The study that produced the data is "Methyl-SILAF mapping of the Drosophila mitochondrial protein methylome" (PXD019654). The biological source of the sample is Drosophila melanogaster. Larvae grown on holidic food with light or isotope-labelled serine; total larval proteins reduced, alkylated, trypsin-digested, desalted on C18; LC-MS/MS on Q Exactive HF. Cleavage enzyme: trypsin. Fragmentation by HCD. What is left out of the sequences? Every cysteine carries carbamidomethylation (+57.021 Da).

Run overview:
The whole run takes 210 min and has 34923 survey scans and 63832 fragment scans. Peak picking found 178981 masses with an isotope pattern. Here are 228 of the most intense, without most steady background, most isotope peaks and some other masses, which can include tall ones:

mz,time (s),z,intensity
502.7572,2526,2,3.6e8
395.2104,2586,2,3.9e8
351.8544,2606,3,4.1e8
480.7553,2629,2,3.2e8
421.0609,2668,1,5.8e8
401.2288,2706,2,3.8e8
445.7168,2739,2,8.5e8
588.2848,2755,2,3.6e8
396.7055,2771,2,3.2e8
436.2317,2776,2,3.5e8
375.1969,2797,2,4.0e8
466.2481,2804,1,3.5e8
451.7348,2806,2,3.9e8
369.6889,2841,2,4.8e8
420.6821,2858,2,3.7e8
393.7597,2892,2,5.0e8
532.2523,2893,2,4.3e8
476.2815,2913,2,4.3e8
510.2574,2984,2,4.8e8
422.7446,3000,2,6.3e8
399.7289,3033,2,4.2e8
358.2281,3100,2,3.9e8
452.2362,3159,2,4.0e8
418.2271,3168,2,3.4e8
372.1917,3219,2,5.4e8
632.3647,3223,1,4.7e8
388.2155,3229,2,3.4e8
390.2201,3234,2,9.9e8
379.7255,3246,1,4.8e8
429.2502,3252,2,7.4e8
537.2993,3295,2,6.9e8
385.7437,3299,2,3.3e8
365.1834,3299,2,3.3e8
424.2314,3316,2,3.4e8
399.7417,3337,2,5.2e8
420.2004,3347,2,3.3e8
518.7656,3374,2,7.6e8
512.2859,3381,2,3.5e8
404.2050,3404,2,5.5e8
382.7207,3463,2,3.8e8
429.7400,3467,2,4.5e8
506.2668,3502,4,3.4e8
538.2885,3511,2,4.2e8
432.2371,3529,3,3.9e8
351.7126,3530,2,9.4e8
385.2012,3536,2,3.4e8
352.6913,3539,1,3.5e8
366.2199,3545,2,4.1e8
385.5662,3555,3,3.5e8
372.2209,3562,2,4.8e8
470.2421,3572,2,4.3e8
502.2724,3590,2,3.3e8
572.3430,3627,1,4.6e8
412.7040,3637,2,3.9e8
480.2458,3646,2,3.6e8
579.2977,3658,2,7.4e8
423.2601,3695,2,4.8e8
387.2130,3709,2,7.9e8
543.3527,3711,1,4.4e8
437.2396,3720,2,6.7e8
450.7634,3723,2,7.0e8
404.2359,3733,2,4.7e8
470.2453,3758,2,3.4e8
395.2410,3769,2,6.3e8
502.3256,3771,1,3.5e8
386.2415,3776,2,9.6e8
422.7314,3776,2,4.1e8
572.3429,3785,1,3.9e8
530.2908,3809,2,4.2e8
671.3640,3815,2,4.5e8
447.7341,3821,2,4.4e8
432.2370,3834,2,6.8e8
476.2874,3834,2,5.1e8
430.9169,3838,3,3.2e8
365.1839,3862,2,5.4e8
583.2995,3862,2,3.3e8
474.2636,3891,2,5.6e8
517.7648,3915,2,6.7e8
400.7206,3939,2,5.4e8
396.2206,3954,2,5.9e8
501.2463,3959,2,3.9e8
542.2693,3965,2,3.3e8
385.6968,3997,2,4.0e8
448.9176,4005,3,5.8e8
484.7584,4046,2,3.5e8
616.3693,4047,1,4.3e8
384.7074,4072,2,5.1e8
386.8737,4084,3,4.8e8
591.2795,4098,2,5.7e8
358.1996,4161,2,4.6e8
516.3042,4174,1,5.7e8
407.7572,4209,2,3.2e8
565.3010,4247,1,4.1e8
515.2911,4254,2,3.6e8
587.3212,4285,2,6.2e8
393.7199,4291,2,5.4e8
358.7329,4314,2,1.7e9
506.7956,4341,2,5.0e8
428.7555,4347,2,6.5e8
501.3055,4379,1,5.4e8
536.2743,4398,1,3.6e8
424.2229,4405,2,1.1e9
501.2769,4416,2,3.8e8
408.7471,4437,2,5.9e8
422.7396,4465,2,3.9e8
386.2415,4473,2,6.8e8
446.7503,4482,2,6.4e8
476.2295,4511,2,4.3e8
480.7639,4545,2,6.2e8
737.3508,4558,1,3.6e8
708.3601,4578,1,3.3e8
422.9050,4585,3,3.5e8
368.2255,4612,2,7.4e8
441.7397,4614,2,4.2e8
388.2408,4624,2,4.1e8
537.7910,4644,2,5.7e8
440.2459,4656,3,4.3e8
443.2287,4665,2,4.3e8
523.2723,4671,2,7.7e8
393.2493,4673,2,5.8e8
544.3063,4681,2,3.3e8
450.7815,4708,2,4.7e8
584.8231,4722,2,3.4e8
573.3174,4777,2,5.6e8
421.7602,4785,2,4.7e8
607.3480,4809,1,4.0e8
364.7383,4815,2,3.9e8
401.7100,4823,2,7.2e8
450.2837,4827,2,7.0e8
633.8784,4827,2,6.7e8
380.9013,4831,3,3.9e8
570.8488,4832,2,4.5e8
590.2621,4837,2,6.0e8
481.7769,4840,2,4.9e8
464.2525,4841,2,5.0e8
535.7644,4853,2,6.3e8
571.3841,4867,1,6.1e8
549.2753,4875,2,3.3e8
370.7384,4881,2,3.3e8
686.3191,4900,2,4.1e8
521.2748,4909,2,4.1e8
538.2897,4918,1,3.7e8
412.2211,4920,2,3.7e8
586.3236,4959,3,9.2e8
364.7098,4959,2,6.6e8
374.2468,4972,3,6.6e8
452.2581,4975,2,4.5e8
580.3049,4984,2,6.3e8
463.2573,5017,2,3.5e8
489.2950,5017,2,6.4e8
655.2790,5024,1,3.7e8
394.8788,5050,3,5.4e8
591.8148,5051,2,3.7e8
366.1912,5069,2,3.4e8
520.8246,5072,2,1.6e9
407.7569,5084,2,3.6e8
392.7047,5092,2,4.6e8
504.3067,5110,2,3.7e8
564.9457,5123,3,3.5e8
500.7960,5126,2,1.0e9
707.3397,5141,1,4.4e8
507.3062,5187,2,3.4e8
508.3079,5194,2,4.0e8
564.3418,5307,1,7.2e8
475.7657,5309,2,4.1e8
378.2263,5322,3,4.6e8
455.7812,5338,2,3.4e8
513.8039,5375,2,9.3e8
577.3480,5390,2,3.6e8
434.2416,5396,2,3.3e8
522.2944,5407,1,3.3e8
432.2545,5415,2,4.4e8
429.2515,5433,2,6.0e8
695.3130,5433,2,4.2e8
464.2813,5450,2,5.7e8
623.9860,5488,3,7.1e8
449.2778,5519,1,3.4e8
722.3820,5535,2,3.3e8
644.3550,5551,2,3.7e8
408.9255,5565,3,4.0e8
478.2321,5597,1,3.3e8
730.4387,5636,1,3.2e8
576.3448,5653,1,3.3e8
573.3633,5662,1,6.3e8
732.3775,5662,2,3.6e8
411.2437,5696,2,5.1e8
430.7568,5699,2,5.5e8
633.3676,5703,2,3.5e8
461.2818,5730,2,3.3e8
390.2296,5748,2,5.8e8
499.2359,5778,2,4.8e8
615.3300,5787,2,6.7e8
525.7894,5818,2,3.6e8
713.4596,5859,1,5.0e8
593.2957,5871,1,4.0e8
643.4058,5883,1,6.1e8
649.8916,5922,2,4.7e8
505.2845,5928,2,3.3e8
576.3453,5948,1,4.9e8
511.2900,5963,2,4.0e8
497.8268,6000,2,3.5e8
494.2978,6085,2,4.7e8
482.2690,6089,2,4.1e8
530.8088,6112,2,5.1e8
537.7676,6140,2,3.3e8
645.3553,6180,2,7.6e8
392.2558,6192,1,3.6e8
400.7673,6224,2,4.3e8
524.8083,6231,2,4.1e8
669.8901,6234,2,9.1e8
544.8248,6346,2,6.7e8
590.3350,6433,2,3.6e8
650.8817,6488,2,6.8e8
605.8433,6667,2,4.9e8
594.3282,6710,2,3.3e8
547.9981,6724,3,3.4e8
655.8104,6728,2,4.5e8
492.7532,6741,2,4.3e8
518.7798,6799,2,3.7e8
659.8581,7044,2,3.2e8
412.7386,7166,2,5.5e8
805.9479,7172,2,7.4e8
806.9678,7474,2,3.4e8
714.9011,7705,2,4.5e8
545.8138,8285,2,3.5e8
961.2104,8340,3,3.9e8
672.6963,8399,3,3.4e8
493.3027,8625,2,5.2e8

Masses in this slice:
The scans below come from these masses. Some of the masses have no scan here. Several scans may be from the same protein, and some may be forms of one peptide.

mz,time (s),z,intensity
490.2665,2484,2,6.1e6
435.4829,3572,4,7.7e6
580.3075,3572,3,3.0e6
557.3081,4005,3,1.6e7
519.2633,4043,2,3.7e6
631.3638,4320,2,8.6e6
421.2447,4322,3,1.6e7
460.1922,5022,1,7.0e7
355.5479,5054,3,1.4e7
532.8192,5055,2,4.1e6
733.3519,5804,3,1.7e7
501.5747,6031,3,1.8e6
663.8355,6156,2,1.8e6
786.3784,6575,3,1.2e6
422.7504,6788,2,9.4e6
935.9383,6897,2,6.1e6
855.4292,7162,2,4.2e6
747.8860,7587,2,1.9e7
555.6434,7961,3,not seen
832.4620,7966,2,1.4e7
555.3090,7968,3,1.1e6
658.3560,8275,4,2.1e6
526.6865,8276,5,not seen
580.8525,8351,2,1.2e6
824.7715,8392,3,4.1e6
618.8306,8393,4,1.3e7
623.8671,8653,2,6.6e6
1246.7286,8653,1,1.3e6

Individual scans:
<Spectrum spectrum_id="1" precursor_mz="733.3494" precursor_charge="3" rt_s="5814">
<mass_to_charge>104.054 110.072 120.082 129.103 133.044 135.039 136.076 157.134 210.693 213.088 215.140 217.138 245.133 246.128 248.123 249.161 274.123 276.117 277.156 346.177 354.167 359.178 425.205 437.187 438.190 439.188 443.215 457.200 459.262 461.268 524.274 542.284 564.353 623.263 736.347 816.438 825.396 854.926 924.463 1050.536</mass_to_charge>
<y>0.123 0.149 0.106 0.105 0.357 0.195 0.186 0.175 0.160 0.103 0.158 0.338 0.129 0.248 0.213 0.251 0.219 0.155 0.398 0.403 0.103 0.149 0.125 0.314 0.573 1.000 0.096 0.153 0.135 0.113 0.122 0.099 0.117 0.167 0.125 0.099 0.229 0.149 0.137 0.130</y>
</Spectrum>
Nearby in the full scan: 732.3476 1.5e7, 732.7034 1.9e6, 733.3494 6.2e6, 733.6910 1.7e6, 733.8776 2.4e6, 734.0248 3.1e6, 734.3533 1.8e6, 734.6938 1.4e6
Proposed peptide: MLNMGGPTHTDQVHDYLLR
Posterior probability: 65%
Also possible: anything else (confidence 35%)
Protein: Ferrochelatase, mitochondrial (FeCh, Q9V9S8), if the peptide is right
Assignments: 217.14 (a2+), 136.08 (imm Y), 359.18 (b3+), 854.93 (y15++), 110.07 (imm H), 245.13 (b2+), 104.05 (imm M), 564.35 (y4+), 816.44 (y6+)

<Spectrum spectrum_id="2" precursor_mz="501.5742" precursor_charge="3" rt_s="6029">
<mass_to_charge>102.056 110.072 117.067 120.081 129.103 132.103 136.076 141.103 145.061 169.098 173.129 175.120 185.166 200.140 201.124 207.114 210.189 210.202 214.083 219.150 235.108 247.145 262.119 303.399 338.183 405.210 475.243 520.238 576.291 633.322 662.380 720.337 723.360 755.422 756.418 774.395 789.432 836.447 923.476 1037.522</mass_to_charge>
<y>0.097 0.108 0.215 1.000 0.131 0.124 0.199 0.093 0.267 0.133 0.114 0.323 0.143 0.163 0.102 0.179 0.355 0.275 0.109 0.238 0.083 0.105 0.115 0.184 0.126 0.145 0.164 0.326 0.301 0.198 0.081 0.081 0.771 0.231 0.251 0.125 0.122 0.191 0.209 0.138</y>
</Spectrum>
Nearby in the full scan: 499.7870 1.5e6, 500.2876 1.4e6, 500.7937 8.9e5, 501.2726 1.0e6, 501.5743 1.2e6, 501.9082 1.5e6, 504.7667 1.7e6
Proposed peptide: SGSSFNSIFTHYR
Posterior probability: 99%
Protein: Ferrochelatase, mitochondrial (FeCh, Q9V9S8)
Assignments: 120.08 (imm F), 723.36 (y5+), 175.12 (y1+), 576.29 (y4+), 145.06 (b2+), 117.07 (a2+), 923.48 (y7+), 136.08 (imm Y), 836.45 (y6+), 207.11 (internal SF-CO), 475.24 (y3+), 1037.52 (y8+), 338.18 (y2+), 262.12 (internal FN), 173.13 (internal SI-CO), 214.08 (b3-H2O+), 110.07 (imm H), 201.12 (internal SI), 235.11 (internal SF)

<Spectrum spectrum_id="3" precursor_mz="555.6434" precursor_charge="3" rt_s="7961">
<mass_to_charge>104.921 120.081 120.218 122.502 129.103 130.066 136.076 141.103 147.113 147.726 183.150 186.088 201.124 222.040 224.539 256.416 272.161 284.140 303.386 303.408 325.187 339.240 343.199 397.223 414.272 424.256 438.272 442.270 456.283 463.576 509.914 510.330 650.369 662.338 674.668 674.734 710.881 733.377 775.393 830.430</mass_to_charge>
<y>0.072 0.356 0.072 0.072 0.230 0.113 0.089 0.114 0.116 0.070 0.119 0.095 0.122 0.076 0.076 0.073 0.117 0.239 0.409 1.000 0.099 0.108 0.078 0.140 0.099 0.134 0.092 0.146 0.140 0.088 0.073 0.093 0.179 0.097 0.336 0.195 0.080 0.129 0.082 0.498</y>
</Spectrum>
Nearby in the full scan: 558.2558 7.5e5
Proposed peptide: VGPLPWLAPATDDAIK as its M+1 isotope
Posterior probability: 90%
Protein: Ferrochelatase, mitochondrial (FeCh, Q9V9S8)
Assignments: 830.43 (y8+), 129.10 (a2+), 650.37 (b6+), 733.38 (y7+), 147.11 (y1+), 662.34 (y6+)

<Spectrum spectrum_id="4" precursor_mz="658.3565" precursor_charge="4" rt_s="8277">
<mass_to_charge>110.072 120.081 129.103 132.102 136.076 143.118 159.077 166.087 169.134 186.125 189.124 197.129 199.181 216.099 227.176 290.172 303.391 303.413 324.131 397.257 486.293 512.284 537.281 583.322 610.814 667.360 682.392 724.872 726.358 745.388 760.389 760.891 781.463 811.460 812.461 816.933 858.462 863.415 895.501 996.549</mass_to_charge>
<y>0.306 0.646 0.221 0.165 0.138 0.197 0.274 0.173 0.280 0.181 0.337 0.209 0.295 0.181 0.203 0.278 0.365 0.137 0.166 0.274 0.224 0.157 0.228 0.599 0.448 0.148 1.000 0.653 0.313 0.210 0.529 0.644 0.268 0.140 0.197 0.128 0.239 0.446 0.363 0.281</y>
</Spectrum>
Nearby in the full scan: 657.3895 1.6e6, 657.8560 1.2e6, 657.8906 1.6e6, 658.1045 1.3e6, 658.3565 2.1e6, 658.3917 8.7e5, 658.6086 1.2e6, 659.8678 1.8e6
Proposed peptide: RAATPNDHPLFIDALTNVVADHLK as its M+2 isotope
Posterior probability: 99%
Protein: Ferrochelatase, mitochondrial (FeCh, Q9V9S8)
Assignments: 682.39 (y6+), 724.87 (b13++), 120.08 (imm F), 760.89 (b14++ iso1), 583.32 (y5+), 760.39 (b14++), 610.81 (b11++), 863.42 (b8+), 895.50 (y8+), 726.36 (b7+), 110.07 (imm H), 996.55 (y9+), 397.26 (y3+), 781.46 (y7+), 537.28 (b10++), 129.10 (y1-H2O+), 216.10 (internal TN), 324.13 (internal ADH), 512.28 (y4+), 667.36 (b12++), 816.93 (b15++)

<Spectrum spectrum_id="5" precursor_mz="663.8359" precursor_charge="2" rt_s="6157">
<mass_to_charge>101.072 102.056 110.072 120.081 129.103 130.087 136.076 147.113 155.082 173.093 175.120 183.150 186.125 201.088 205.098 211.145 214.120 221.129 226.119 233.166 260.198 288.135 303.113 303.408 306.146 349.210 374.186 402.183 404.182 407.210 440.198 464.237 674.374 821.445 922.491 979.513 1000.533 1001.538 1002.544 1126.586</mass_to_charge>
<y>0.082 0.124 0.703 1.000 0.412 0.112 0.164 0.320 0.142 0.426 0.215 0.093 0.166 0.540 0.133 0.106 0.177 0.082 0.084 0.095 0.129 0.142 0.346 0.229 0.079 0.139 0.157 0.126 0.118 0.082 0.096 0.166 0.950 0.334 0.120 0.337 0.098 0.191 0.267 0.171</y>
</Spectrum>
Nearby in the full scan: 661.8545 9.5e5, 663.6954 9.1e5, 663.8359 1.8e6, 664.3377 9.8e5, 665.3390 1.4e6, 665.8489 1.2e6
Proposed peptide: AEFGTFPIDTTK
Posterior probability: 99%
Protein: Mitochondrial uncoupling protein Bmcp (Bmcp, Q7K566)
Assignments: 120.08 (imm F), 674.37 (y6+), 201.09 (b2+), 173.09 (a2+), 129.10 (y1-H2O+), 979.51 (y9+), 821.45 (y7+), 147.11 (y1+), 1126.59 (y10+), 464.24 (y4+), 288.14 (internal FGT-H2O), 349.21 (y3+), 205.10 (internal FG), 102.06 (imm E), 922.49 (y8+), 130.09 (y1-NH3+), 211.15 (internal PI), 183.15 (internal PI-CO), 306.15 (internal FGT)

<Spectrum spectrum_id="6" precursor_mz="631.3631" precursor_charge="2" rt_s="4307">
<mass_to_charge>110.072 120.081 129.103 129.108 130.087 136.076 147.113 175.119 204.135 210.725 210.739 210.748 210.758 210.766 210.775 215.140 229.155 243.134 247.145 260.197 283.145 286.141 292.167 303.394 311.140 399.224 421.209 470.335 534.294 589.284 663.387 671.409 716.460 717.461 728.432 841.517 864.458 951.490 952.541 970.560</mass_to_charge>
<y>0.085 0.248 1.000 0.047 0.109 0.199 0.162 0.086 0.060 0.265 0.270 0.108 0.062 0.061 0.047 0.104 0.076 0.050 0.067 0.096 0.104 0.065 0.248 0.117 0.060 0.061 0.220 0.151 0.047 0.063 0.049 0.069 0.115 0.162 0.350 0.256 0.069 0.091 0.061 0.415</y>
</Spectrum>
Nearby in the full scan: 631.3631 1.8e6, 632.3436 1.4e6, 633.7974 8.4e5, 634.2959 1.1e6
Proposed peptide: YKEIGGGSPILK
Posterior probability: 99%
Protein: Ferrochelatase, mitochondrial (FeCh, Q9V9S8)
Assignments: 129.10 (y1-H2O+), 970.56 (y10+), 728.43 (y8+), 841.52 (y9+), 292.17 (b2+), 421.21 (b3+), 136.08 (imm Y), 147.11 (y1+), 470.34 (y4+), 130.09 (y1-NH3+), 260.20 (y2+), 671.41 (y7+), 952.54 (y10-H2O+), 534.29 (b4+)

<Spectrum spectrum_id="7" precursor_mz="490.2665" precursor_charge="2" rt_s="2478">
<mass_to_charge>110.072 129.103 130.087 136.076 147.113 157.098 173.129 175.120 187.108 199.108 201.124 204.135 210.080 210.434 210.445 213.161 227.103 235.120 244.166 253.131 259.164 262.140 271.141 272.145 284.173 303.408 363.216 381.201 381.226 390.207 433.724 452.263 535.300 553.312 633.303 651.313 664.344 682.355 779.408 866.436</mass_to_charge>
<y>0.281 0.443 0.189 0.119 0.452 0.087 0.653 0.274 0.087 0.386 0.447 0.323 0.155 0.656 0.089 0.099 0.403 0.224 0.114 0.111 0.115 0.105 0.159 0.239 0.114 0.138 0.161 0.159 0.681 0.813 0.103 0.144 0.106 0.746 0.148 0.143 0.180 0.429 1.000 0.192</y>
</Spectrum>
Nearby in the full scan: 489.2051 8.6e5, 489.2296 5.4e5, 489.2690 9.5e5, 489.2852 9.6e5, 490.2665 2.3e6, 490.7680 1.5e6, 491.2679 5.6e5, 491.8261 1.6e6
Proposed peptide: ISPETAPHK
Posterior probability: 99%
Protein: Ferrochelatase, mitochondrial (FeCh, Q9V9S8)
Assignments: 779.41 (y7+), 390.21 (y7++), 553.31 (y5+), 381.23 (y3+), 173.13 (a2+), 147.11 (y1+), 201.12 (b2+), 129.10 (y1-H2O+), 682.36 (y6+), 227.10 (internal PE), 199.11 (internal PE-CO), 110.07 (imm H), 235.12 (internal PH), 866.44 (y8+), 130.09 (y1-NH3+), 664.34 (y6-H2O+), 363.22 (y3-H2O+), 381.20 (y7-H2O++), 633.30 (internal PETAPH), 452.26 (y4+), 284.17 (y2+), 535.30 (y5-H2O+), 433.72 (y8++)

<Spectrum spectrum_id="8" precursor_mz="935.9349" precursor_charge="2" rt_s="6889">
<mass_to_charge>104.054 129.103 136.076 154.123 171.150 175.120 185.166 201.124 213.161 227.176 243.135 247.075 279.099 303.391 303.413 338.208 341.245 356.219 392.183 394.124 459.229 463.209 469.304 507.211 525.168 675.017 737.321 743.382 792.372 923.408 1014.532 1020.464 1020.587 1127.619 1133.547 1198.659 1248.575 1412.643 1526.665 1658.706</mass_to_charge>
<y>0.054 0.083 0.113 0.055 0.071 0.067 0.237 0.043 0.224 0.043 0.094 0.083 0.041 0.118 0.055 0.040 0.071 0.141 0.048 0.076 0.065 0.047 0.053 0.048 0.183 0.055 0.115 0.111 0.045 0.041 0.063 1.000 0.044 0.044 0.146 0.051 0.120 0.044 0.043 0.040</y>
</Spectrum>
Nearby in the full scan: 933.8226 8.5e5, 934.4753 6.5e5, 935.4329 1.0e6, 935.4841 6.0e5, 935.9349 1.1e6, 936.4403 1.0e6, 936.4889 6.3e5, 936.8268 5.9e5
Proposed peptide: none found

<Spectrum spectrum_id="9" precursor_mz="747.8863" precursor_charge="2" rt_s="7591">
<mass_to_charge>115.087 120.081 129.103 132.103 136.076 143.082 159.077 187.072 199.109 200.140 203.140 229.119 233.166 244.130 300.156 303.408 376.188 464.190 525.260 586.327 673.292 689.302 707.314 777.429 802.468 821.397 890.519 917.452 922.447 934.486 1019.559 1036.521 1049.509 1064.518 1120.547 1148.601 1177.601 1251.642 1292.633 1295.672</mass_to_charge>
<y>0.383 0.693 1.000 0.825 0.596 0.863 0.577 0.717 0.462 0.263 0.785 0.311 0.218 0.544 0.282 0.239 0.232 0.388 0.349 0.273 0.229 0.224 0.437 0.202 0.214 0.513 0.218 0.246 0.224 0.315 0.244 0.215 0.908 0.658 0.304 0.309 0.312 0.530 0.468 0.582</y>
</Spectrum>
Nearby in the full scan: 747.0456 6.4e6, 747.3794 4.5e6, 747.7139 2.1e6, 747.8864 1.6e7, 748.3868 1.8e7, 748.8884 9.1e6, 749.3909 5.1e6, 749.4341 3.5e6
Proposed peptide: AATPNDHPLFIDAL
Posterior probability: 99%
Protein: Ferrochelatase, mitochondrial (FeCh, Q9V9S8)
Assignments: 143.08 (b2+), 132.10 (y1+), 203.14 (y2+), 187.07 (internal DA), 120.08 (imm F), 1064.52 (b10+), 159.08 (internal DA-CO), 244.13 (b3+), 1251.64 (y11+), 1292.63 (b12+), 199.11 (internal TP), 707.31 (b7+), 464.19 (internal PNDH), 115.09 (a2+), 1177.60 (b11+), 229.12 (internal ID), 300.16 (y3-H2O+), 586.33 (internal PLFID), 917.45 (b9+), 376.19 (internal FID), 689.30 (b7-H2O+), 1036.52 (a10+)

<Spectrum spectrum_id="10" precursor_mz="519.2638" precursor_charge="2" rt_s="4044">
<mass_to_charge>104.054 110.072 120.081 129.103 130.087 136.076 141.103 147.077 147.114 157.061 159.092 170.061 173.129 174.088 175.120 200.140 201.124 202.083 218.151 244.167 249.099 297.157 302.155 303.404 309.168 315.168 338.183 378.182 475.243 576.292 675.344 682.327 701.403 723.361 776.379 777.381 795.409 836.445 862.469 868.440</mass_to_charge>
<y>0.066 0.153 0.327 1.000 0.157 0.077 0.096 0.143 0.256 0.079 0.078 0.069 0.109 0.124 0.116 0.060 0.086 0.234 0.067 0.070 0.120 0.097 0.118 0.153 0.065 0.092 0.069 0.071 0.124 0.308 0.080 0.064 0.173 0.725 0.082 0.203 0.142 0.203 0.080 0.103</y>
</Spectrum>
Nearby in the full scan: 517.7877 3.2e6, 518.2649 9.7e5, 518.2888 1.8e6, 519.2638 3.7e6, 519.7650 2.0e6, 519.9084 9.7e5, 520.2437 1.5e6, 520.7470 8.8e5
Against scan 2, this peptide measures about 465.19 Da lighter. Shared peaks include scan 2's y1+, y2+, y3+, y4+, y5+ and y6+.
Proposed peptide: NSIFTHYR
Posterior probability: 99%
Protein: Ferrochelatase, mitochondrial (FeCh, Q9V9S8)
Assignments: 723.36 (y5+), 120.08 (imm F), 576.29 (y4+), 202.08 (b2+), 836.45 (y6+), 110.07 (imm H), 475.24 (y3+), 174.09 (a2+), 175.12 (y1+), 173.13 (internal SI-CO), 297.16 (b3-H2O+), 315.17 (b3+), 201.12 (internal SI), 136.08 (imm Y), 338.18 (y2+), 682.33 (b6-H2O+)

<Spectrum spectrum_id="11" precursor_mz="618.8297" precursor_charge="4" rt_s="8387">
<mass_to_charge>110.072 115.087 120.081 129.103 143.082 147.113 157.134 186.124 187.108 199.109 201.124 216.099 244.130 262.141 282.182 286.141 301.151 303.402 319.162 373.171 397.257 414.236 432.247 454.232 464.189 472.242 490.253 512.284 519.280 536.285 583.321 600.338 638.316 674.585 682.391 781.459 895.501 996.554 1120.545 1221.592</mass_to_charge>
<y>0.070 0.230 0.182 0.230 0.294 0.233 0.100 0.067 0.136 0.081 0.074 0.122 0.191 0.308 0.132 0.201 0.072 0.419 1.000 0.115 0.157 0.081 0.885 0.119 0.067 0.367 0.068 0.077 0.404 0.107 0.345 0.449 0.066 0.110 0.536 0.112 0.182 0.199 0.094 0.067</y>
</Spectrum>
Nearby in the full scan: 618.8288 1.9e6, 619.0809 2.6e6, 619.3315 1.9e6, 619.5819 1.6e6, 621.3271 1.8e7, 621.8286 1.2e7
Proposed peptide: AATPNDHPLFIDALTNVVADHLK
Posterior probability: 99%
Protein: Ferrochelatase, mitochondrial (FeCh, Q9V9S8)
Assignments: 682.39 (y6+), 583.32 (y5+), 143.08 (b2+), 147.11 (y1+), 115.09 (a2+), 129.10 (y1-H2O+), 286.14 (internal VAD), 996.55 (y9+), 244.13 (b3+), 895.50 (y8+), 120.08 (imm F), 397.26 (y3+), 781.46 (y7+), 414.24 (internal TNVV), 512.28 (y4+), 110.07 (imm H), 464.19 (internal PNDH)

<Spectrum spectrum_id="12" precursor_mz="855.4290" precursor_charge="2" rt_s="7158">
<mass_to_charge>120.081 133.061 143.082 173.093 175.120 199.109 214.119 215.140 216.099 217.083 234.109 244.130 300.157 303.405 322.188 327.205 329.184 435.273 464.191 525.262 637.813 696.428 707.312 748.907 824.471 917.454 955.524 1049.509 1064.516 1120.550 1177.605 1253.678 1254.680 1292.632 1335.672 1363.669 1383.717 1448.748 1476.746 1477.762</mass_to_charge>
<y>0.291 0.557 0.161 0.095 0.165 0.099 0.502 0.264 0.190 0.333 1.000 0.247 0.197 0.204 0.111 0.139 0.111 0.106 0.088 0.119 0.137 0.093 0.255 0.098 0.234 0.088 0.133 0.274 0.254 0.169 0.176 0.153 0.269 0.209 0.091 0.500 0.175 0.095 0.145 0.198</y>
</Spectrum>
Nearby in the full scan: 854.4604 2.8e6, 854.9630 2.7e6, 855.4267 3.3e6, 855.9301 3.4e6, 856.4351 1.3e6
Compared with scan 9, this peptide measures about 215.09 Da heavier. The peaks in common include that scan's b2+, b3+, b7+, b9+, b10+, b11+ and b12+.
Proposed peptide: AATPNDHPLFIDALTN
Posterior probability: 99%
Protein: Ferrochelatase, mitochondrial (FeCh, Q9V9S8)
Assignments: 234.11 (y2+), 133.06 (y1+), 1363.67 (b13+), 217.08 (y2-NH3+), 120.08 (imm F), 215.14 (internal LT), 707.31 (b7+), 1064.52 (b10+), 244.13 (b3+), 1292.63 (b12+), 1477.76 (b14+ iso1), 300.16 (internal IDA), 216.10 (y2-H2O+), 1177.61 (b11+), 143.08 (b2+), 1476.75 (b14+), 637.81 (b12-H2O++), 329.18 (y3-H2O+), 199.11 (internal TP), 173.09 (internal AT), 1335.67 (a13+), 917.45 (b9+), 464.19 (internal PNDH)

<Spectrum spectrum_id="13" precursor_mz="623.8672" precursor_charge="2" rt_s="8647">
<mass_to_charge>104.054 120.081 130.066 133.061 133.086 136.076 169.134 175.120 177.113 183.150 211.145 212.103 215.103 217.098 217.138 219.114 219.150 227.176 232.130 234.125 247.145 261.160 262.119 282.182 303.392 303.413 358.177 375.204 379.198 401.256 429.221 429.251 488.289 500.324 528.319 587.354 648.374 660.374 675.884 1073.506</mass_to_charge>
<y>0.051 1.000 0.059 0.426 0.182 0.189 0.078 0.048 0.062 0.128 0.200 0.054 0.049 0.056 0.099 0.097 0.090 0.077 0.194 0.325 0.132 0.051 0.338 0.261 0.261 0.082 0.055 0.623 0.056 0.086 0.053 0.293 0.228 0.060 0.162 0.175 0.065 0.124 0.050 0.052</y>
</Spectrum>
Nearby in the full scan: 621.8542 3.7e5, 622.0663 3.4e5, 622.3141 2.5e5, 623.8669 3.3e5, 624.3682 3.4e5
Proposed peptide: NFILVPIAFVN
Posterior probability: 99%
Protein: Ferrochelatase, mitochondrial (FeCh, Q9V9S8)
Assignments: 120.08 (imm F), 375.20 (b3+), 133.06 (y1+), 262.12 (b2+), 234.13 (a2+), 429.25 (internal PIAF), 282.18 (internal PIA), 488.29 (b4+), 211.15 (internal PI), 232.13 (y2+), 587.35 (b5+), 528.32 (internal PIAFV), 247.15 (internal FV), 183.15 (internal PI-CO), 660.37 (y6+), 219.11 (internal AF), 219.15 (internal FV-CO), 227.18 (internal IL), 379.20 (y3+), 358.18 (b3-NH3+), 261.16 (internal FI), 215.10 (y2-NH3+)

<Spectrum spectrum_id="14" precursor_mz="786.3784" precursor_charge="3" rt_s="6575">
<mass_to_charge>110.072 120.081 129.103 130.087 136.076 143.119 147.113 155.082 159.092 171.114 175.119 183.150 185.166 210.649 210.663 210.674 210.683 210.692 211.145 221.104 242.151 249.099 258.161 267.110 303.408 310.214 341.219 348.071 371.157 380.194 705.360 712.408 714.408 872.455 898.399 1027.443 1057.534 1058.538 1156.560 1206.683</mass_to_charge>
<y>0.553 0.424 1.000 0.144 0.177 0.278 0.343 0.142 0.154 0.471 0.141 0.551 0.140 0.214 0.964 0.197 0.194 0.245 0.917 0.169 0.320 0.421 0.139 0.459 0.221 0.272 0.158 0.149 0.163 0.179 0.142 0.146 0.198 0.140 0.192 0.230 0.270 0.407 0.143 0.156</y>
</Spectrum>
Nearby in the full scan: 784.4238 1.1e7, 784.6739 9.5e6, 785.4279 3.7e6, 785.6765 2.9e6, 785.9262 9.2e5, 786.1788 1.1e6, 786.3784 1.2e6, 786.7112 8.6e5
Proposed peptide: EHIETLHELDIEYCDELAK
Posterior probability: 90%
Protein: Ferrochelatase, mitochondrial (FeCh, Q9V9S8)
Assignments: 129.10 (y1-H2O+), 110.07 (imm H), 267.11 (b2+), 249.10 (b2-H2O+), 147.11 (y1+), 1027.44 (y8+), 898.40 (y7+), 380.19 (b3+), 136.08 (imm Y), 130.09 (y1-NH3+), 705.36 (b6-H2O+)

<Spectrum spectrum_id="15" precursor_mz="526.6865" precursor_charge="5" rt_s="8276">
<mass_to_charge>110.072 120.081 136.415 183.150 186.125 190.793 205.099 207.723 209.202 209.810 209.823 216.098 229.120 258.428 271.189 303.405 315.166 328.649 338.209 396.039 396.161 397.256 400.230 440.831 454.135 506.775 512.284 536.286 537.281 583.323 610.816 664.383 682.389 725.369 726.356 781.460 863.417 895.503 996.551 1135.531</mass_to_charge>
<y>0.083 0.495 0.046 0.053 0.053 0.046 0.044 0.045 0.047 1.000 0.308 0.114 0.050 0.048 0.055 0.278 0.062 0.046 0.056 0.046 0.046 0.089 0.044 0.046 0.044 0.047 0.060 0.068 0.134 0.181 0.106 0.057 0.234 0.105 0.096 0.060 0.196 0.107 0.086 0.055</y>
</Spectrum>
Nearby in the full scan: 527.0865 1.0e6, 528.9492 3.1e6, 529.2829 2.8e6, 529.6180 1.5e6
Proposed peptide: RAATPNDHPLFIDALTNVVADHLK as its M+1 isotope
Posterior probability: 99%
Protein: Ferrochelatase, mitochondrial (FeCh, Q9V9S8)
Assignments: 120.08 (imm F), 682.39 (y6+), 863.42 (b8+), 583.32 (y5+), 537.28 (b10++), 216.10 (internal TN), 895.50 (y8+), 610.82 (b11++), 726.36 (b7+), 397.26 (y3+), 996.55 (y9+), 110.07 (imm H), 315.17 (internal TNV), 512.28 (y4+), 781.46 (y7+), 664.38 (y6-H2O+), 271.19 (a3+), 229.12 (internal ID), 400.23 (b4+)

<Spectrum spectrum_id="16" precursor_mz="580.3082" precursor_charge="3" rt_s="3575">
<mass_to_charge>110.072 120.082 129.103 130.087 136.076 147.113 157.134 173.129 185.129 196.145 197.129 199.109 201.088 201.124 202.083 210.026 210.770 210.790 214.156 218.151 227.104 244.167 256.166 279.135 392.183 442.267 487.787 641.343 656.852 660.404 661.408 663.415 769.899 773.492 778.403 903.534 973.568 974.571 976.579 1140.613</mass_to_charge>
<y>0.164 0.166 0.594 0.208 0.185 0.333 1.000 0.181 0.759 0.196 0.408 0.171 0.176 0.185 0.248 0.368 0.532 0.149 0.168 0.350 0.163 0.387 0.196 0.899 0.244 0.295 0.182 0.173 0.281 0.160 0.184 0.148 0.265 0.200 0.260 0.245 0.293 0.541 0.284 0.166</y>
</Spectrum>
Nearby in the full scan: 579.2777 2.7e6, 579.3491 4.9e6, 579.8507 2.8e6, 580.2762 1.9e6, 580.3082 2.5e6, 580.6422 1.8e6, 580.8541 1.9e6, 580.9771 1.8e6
Compared with scan 7, the neutral mass is about 759.38 Da heavier. Shared peaks include scan 7's b2+. Shifted by that mass, divided by the ion's charge: that scan's y3+ to 1140.61 (y9+ here), y7++ to 769.90 (y13++ here).
Proposed peptide: ISPETAPHKHYVGFR
Posterior probability: 90%
Protein: Ferrochelatase, mitochondrial (FeCh, Q9V9S8)
Assignments: 656.85 (y11++), 769.90 (y13++), 778.40 (y6+), 136.08 (imm Y), 201.12 (b2+), 173.13 (a2+), 641.34 (y5+), 120.08 (imm F), 1140.61 (y9+), 110.07 (imm H)

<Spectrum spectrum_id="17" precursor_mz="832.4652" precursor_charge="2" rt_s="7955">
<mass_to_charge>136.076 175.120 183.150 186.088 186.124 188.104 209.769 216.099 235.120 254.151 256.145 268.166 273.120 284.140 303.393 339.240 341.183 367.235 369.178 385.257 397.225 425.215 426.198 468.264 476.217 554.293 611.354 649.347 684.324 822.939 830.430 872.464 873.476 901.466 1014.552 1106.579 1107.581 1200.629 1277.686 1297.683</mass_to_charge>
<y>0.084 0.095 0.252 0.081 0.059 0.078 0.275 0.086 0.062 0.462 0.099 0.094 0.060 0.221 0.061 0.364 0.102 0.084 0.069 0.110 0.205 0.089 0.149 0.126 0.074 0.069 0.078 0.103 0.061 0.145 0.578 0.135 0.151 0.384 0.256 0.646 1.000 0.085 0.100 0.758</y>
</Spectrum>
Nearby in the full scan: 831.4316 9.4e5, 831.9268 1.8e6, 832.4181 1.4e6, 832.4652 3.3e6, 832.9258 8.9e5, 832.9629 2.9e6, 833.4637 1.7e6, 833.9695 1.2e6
Proposed peptide: VGPLPWLAPATDDAIK
Posterior probability: 90%
Protein: Ferrochelatase, mitochondrial (FeCh, Q9V9S8)
Assignments: 1297.68 (y12+), 830.43 (y8+), 254.15 (b3+), 901.47 (y9+), 339.24 (a4+), 1014.55 (y10+), 397.23 (internal LPW), 468.26 (internal PWLA), 649.35 (y12++), 341.18 (internal APAT), 268.17 (internal GPL), 1200.63 (y11+), 367.24 (b4+)

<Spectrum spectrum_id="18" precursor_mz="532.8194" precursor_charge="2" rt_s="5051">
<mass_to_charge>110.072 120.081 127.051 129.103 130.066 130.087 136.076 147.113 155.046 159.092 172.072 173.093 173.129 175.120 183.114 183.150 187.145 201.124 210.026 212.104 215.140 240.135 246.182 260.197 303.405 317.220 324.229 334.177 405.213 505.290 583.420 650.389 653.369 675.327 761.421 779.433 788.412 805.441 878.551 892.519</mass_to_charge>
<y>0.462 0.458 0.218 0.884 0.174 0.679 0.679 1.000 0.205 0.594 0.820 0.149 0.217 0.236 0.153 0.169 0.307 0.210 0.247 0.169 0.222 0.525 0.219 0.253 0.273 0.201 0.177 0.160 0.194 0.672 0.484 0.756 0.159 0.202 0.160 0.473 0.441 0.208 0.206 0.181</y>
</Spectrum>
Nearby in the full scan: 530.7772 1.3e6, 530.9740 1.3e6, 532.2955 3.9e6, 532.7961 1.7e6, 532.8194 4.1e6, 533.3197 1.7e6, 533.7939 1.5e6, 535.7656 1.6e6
Proposed peptide: WGTHPLLIK
Posterior probability: 99%
Protein: Ferrochelatase, mitochondrial (FeCh, Q9V9S8)
Assignments: 147.11 (y1+), 129.10 (y1-H2O+), 130.09 (y1-NH3+), 159.09 (imm W), 583.42 (y5+), 110.07 (imm H), 260.20 (y2+), 805.44 (b7+), 878.55 (y8+), 324.23 (internal PLL)

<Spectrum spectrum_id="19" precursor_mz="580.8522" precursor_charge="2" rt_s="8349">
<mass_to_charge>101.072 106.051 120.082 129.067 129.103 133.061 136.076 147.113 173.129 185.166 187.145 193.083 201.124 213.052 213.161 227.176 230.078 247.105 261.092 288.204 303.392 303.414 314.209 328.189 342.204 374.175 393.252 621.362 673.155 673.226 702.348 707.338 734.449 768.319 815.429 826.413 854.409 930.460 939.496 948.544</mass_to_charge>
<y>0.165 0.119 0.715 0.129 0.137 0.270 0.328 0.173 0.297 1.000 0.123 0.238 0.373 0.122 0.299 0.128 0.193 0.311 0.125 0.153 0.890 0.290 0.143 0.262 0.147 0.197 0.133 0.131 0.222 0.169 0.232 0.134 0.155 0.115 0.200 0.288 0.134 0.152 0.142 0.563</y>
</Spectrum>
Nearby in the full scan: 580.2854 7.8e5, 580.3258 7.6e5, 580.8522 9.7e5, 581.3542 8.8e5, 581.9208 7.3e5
Proposed peptide: VIDVLLDFVK
Posterior probability: 99%
Protein: Glutamate decarboxylase (Gad1, P20228)
Assignments: 185.17 (a2+), 120.08 (imm F), 948.54 (y8+), 213.16 (b2+), 328.19 (b3+), 147.11 (y1+), 734.45 (y6+), 342.20 (internal LLD), 129.10 (y1-H2O+), 393.25 (y3+), 621.36 (y5+)

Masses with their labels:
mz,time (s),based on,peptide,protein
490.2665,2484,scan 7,ISPETAPHK,FeCh
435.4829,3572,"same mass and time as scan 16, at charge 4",ISPETAPHKHYVGFR,FeCh
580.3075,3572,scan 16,ISPETAPHKHYVGFR,FeCh
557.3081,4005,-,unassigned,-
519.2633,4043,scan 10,NSIFTHYR,FeCh
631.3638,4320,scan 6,YKEIGGGSPILK,FeCh
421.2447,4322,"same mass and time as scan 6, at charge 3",YKEIGGGSPILK,FeCh
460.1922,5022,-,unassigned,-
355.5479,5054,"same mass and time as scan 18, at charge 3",WGTHPLLIK,FeCh
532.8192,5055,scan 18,WGTHPLLIK,FeCh
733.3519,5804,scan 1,MLNMGGPTHTDQVHDYLLR (uncertain),"FeCh, if the peptide is right"
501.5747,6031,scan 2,SGSSFNSIFTHYR,FeCh
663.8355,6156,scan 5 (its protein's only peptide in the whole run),AEFGTFPIDTTK,Bmcp (rests on one peptide)
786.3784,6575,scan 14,EHIETLHELDIEYCDELAK,FeCh
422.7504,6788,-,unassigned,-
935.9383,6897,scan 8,unassigned,-
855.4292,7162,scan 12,AATPNDHPLFIDALTN,FeCh
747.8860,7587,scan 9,AATPNDHPLFIDAL,FeCh
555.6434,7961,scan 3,VGPLPWLAPATDDAIK as its M+1 isotope,FeCh
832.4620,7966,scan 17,VGPLPWLAPATDDAIK,FeCh
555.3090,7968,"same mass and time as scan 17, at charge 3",VGPLPWLAPATDDAIK,FeCh
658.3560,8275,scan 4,RAATPNDHPLFIDALTNVVADHLK as its M+2 isotope,FeCh
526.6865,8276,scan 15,RAATPNDHPLFIDALTNVVADHLK as its M+1 isotope,FeCh
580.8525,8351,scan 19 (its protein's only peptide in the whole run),VIDVLLDFVK,Gad1 (rests on one peptide)
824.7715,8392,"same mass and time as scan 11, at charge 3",AATPNDHPLFIDALTNVVADHLK,FeCh
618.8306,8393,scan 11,AATPNDHPLFIDALTNVVADHLK,FeCh
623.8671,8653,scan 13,NFILVPIAFVN,FeCh
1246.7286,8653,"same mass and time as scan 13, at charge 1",NFILVPIAFVN,FeCh

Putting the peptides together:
- Scans 2, 3, 4, 6, 7, 9, 10, 11, 12, 13, 14, 15, 16, 17 and 18: 13 peptides of Ferrochelatase, mitochondrial (FeCh, Q9V9S8). These scans cover residues 83-94, 110-124, 159-171, 187-195, 265-280, 289-318 and 327-350 of its 384 residues. Scan 1 may belong here too.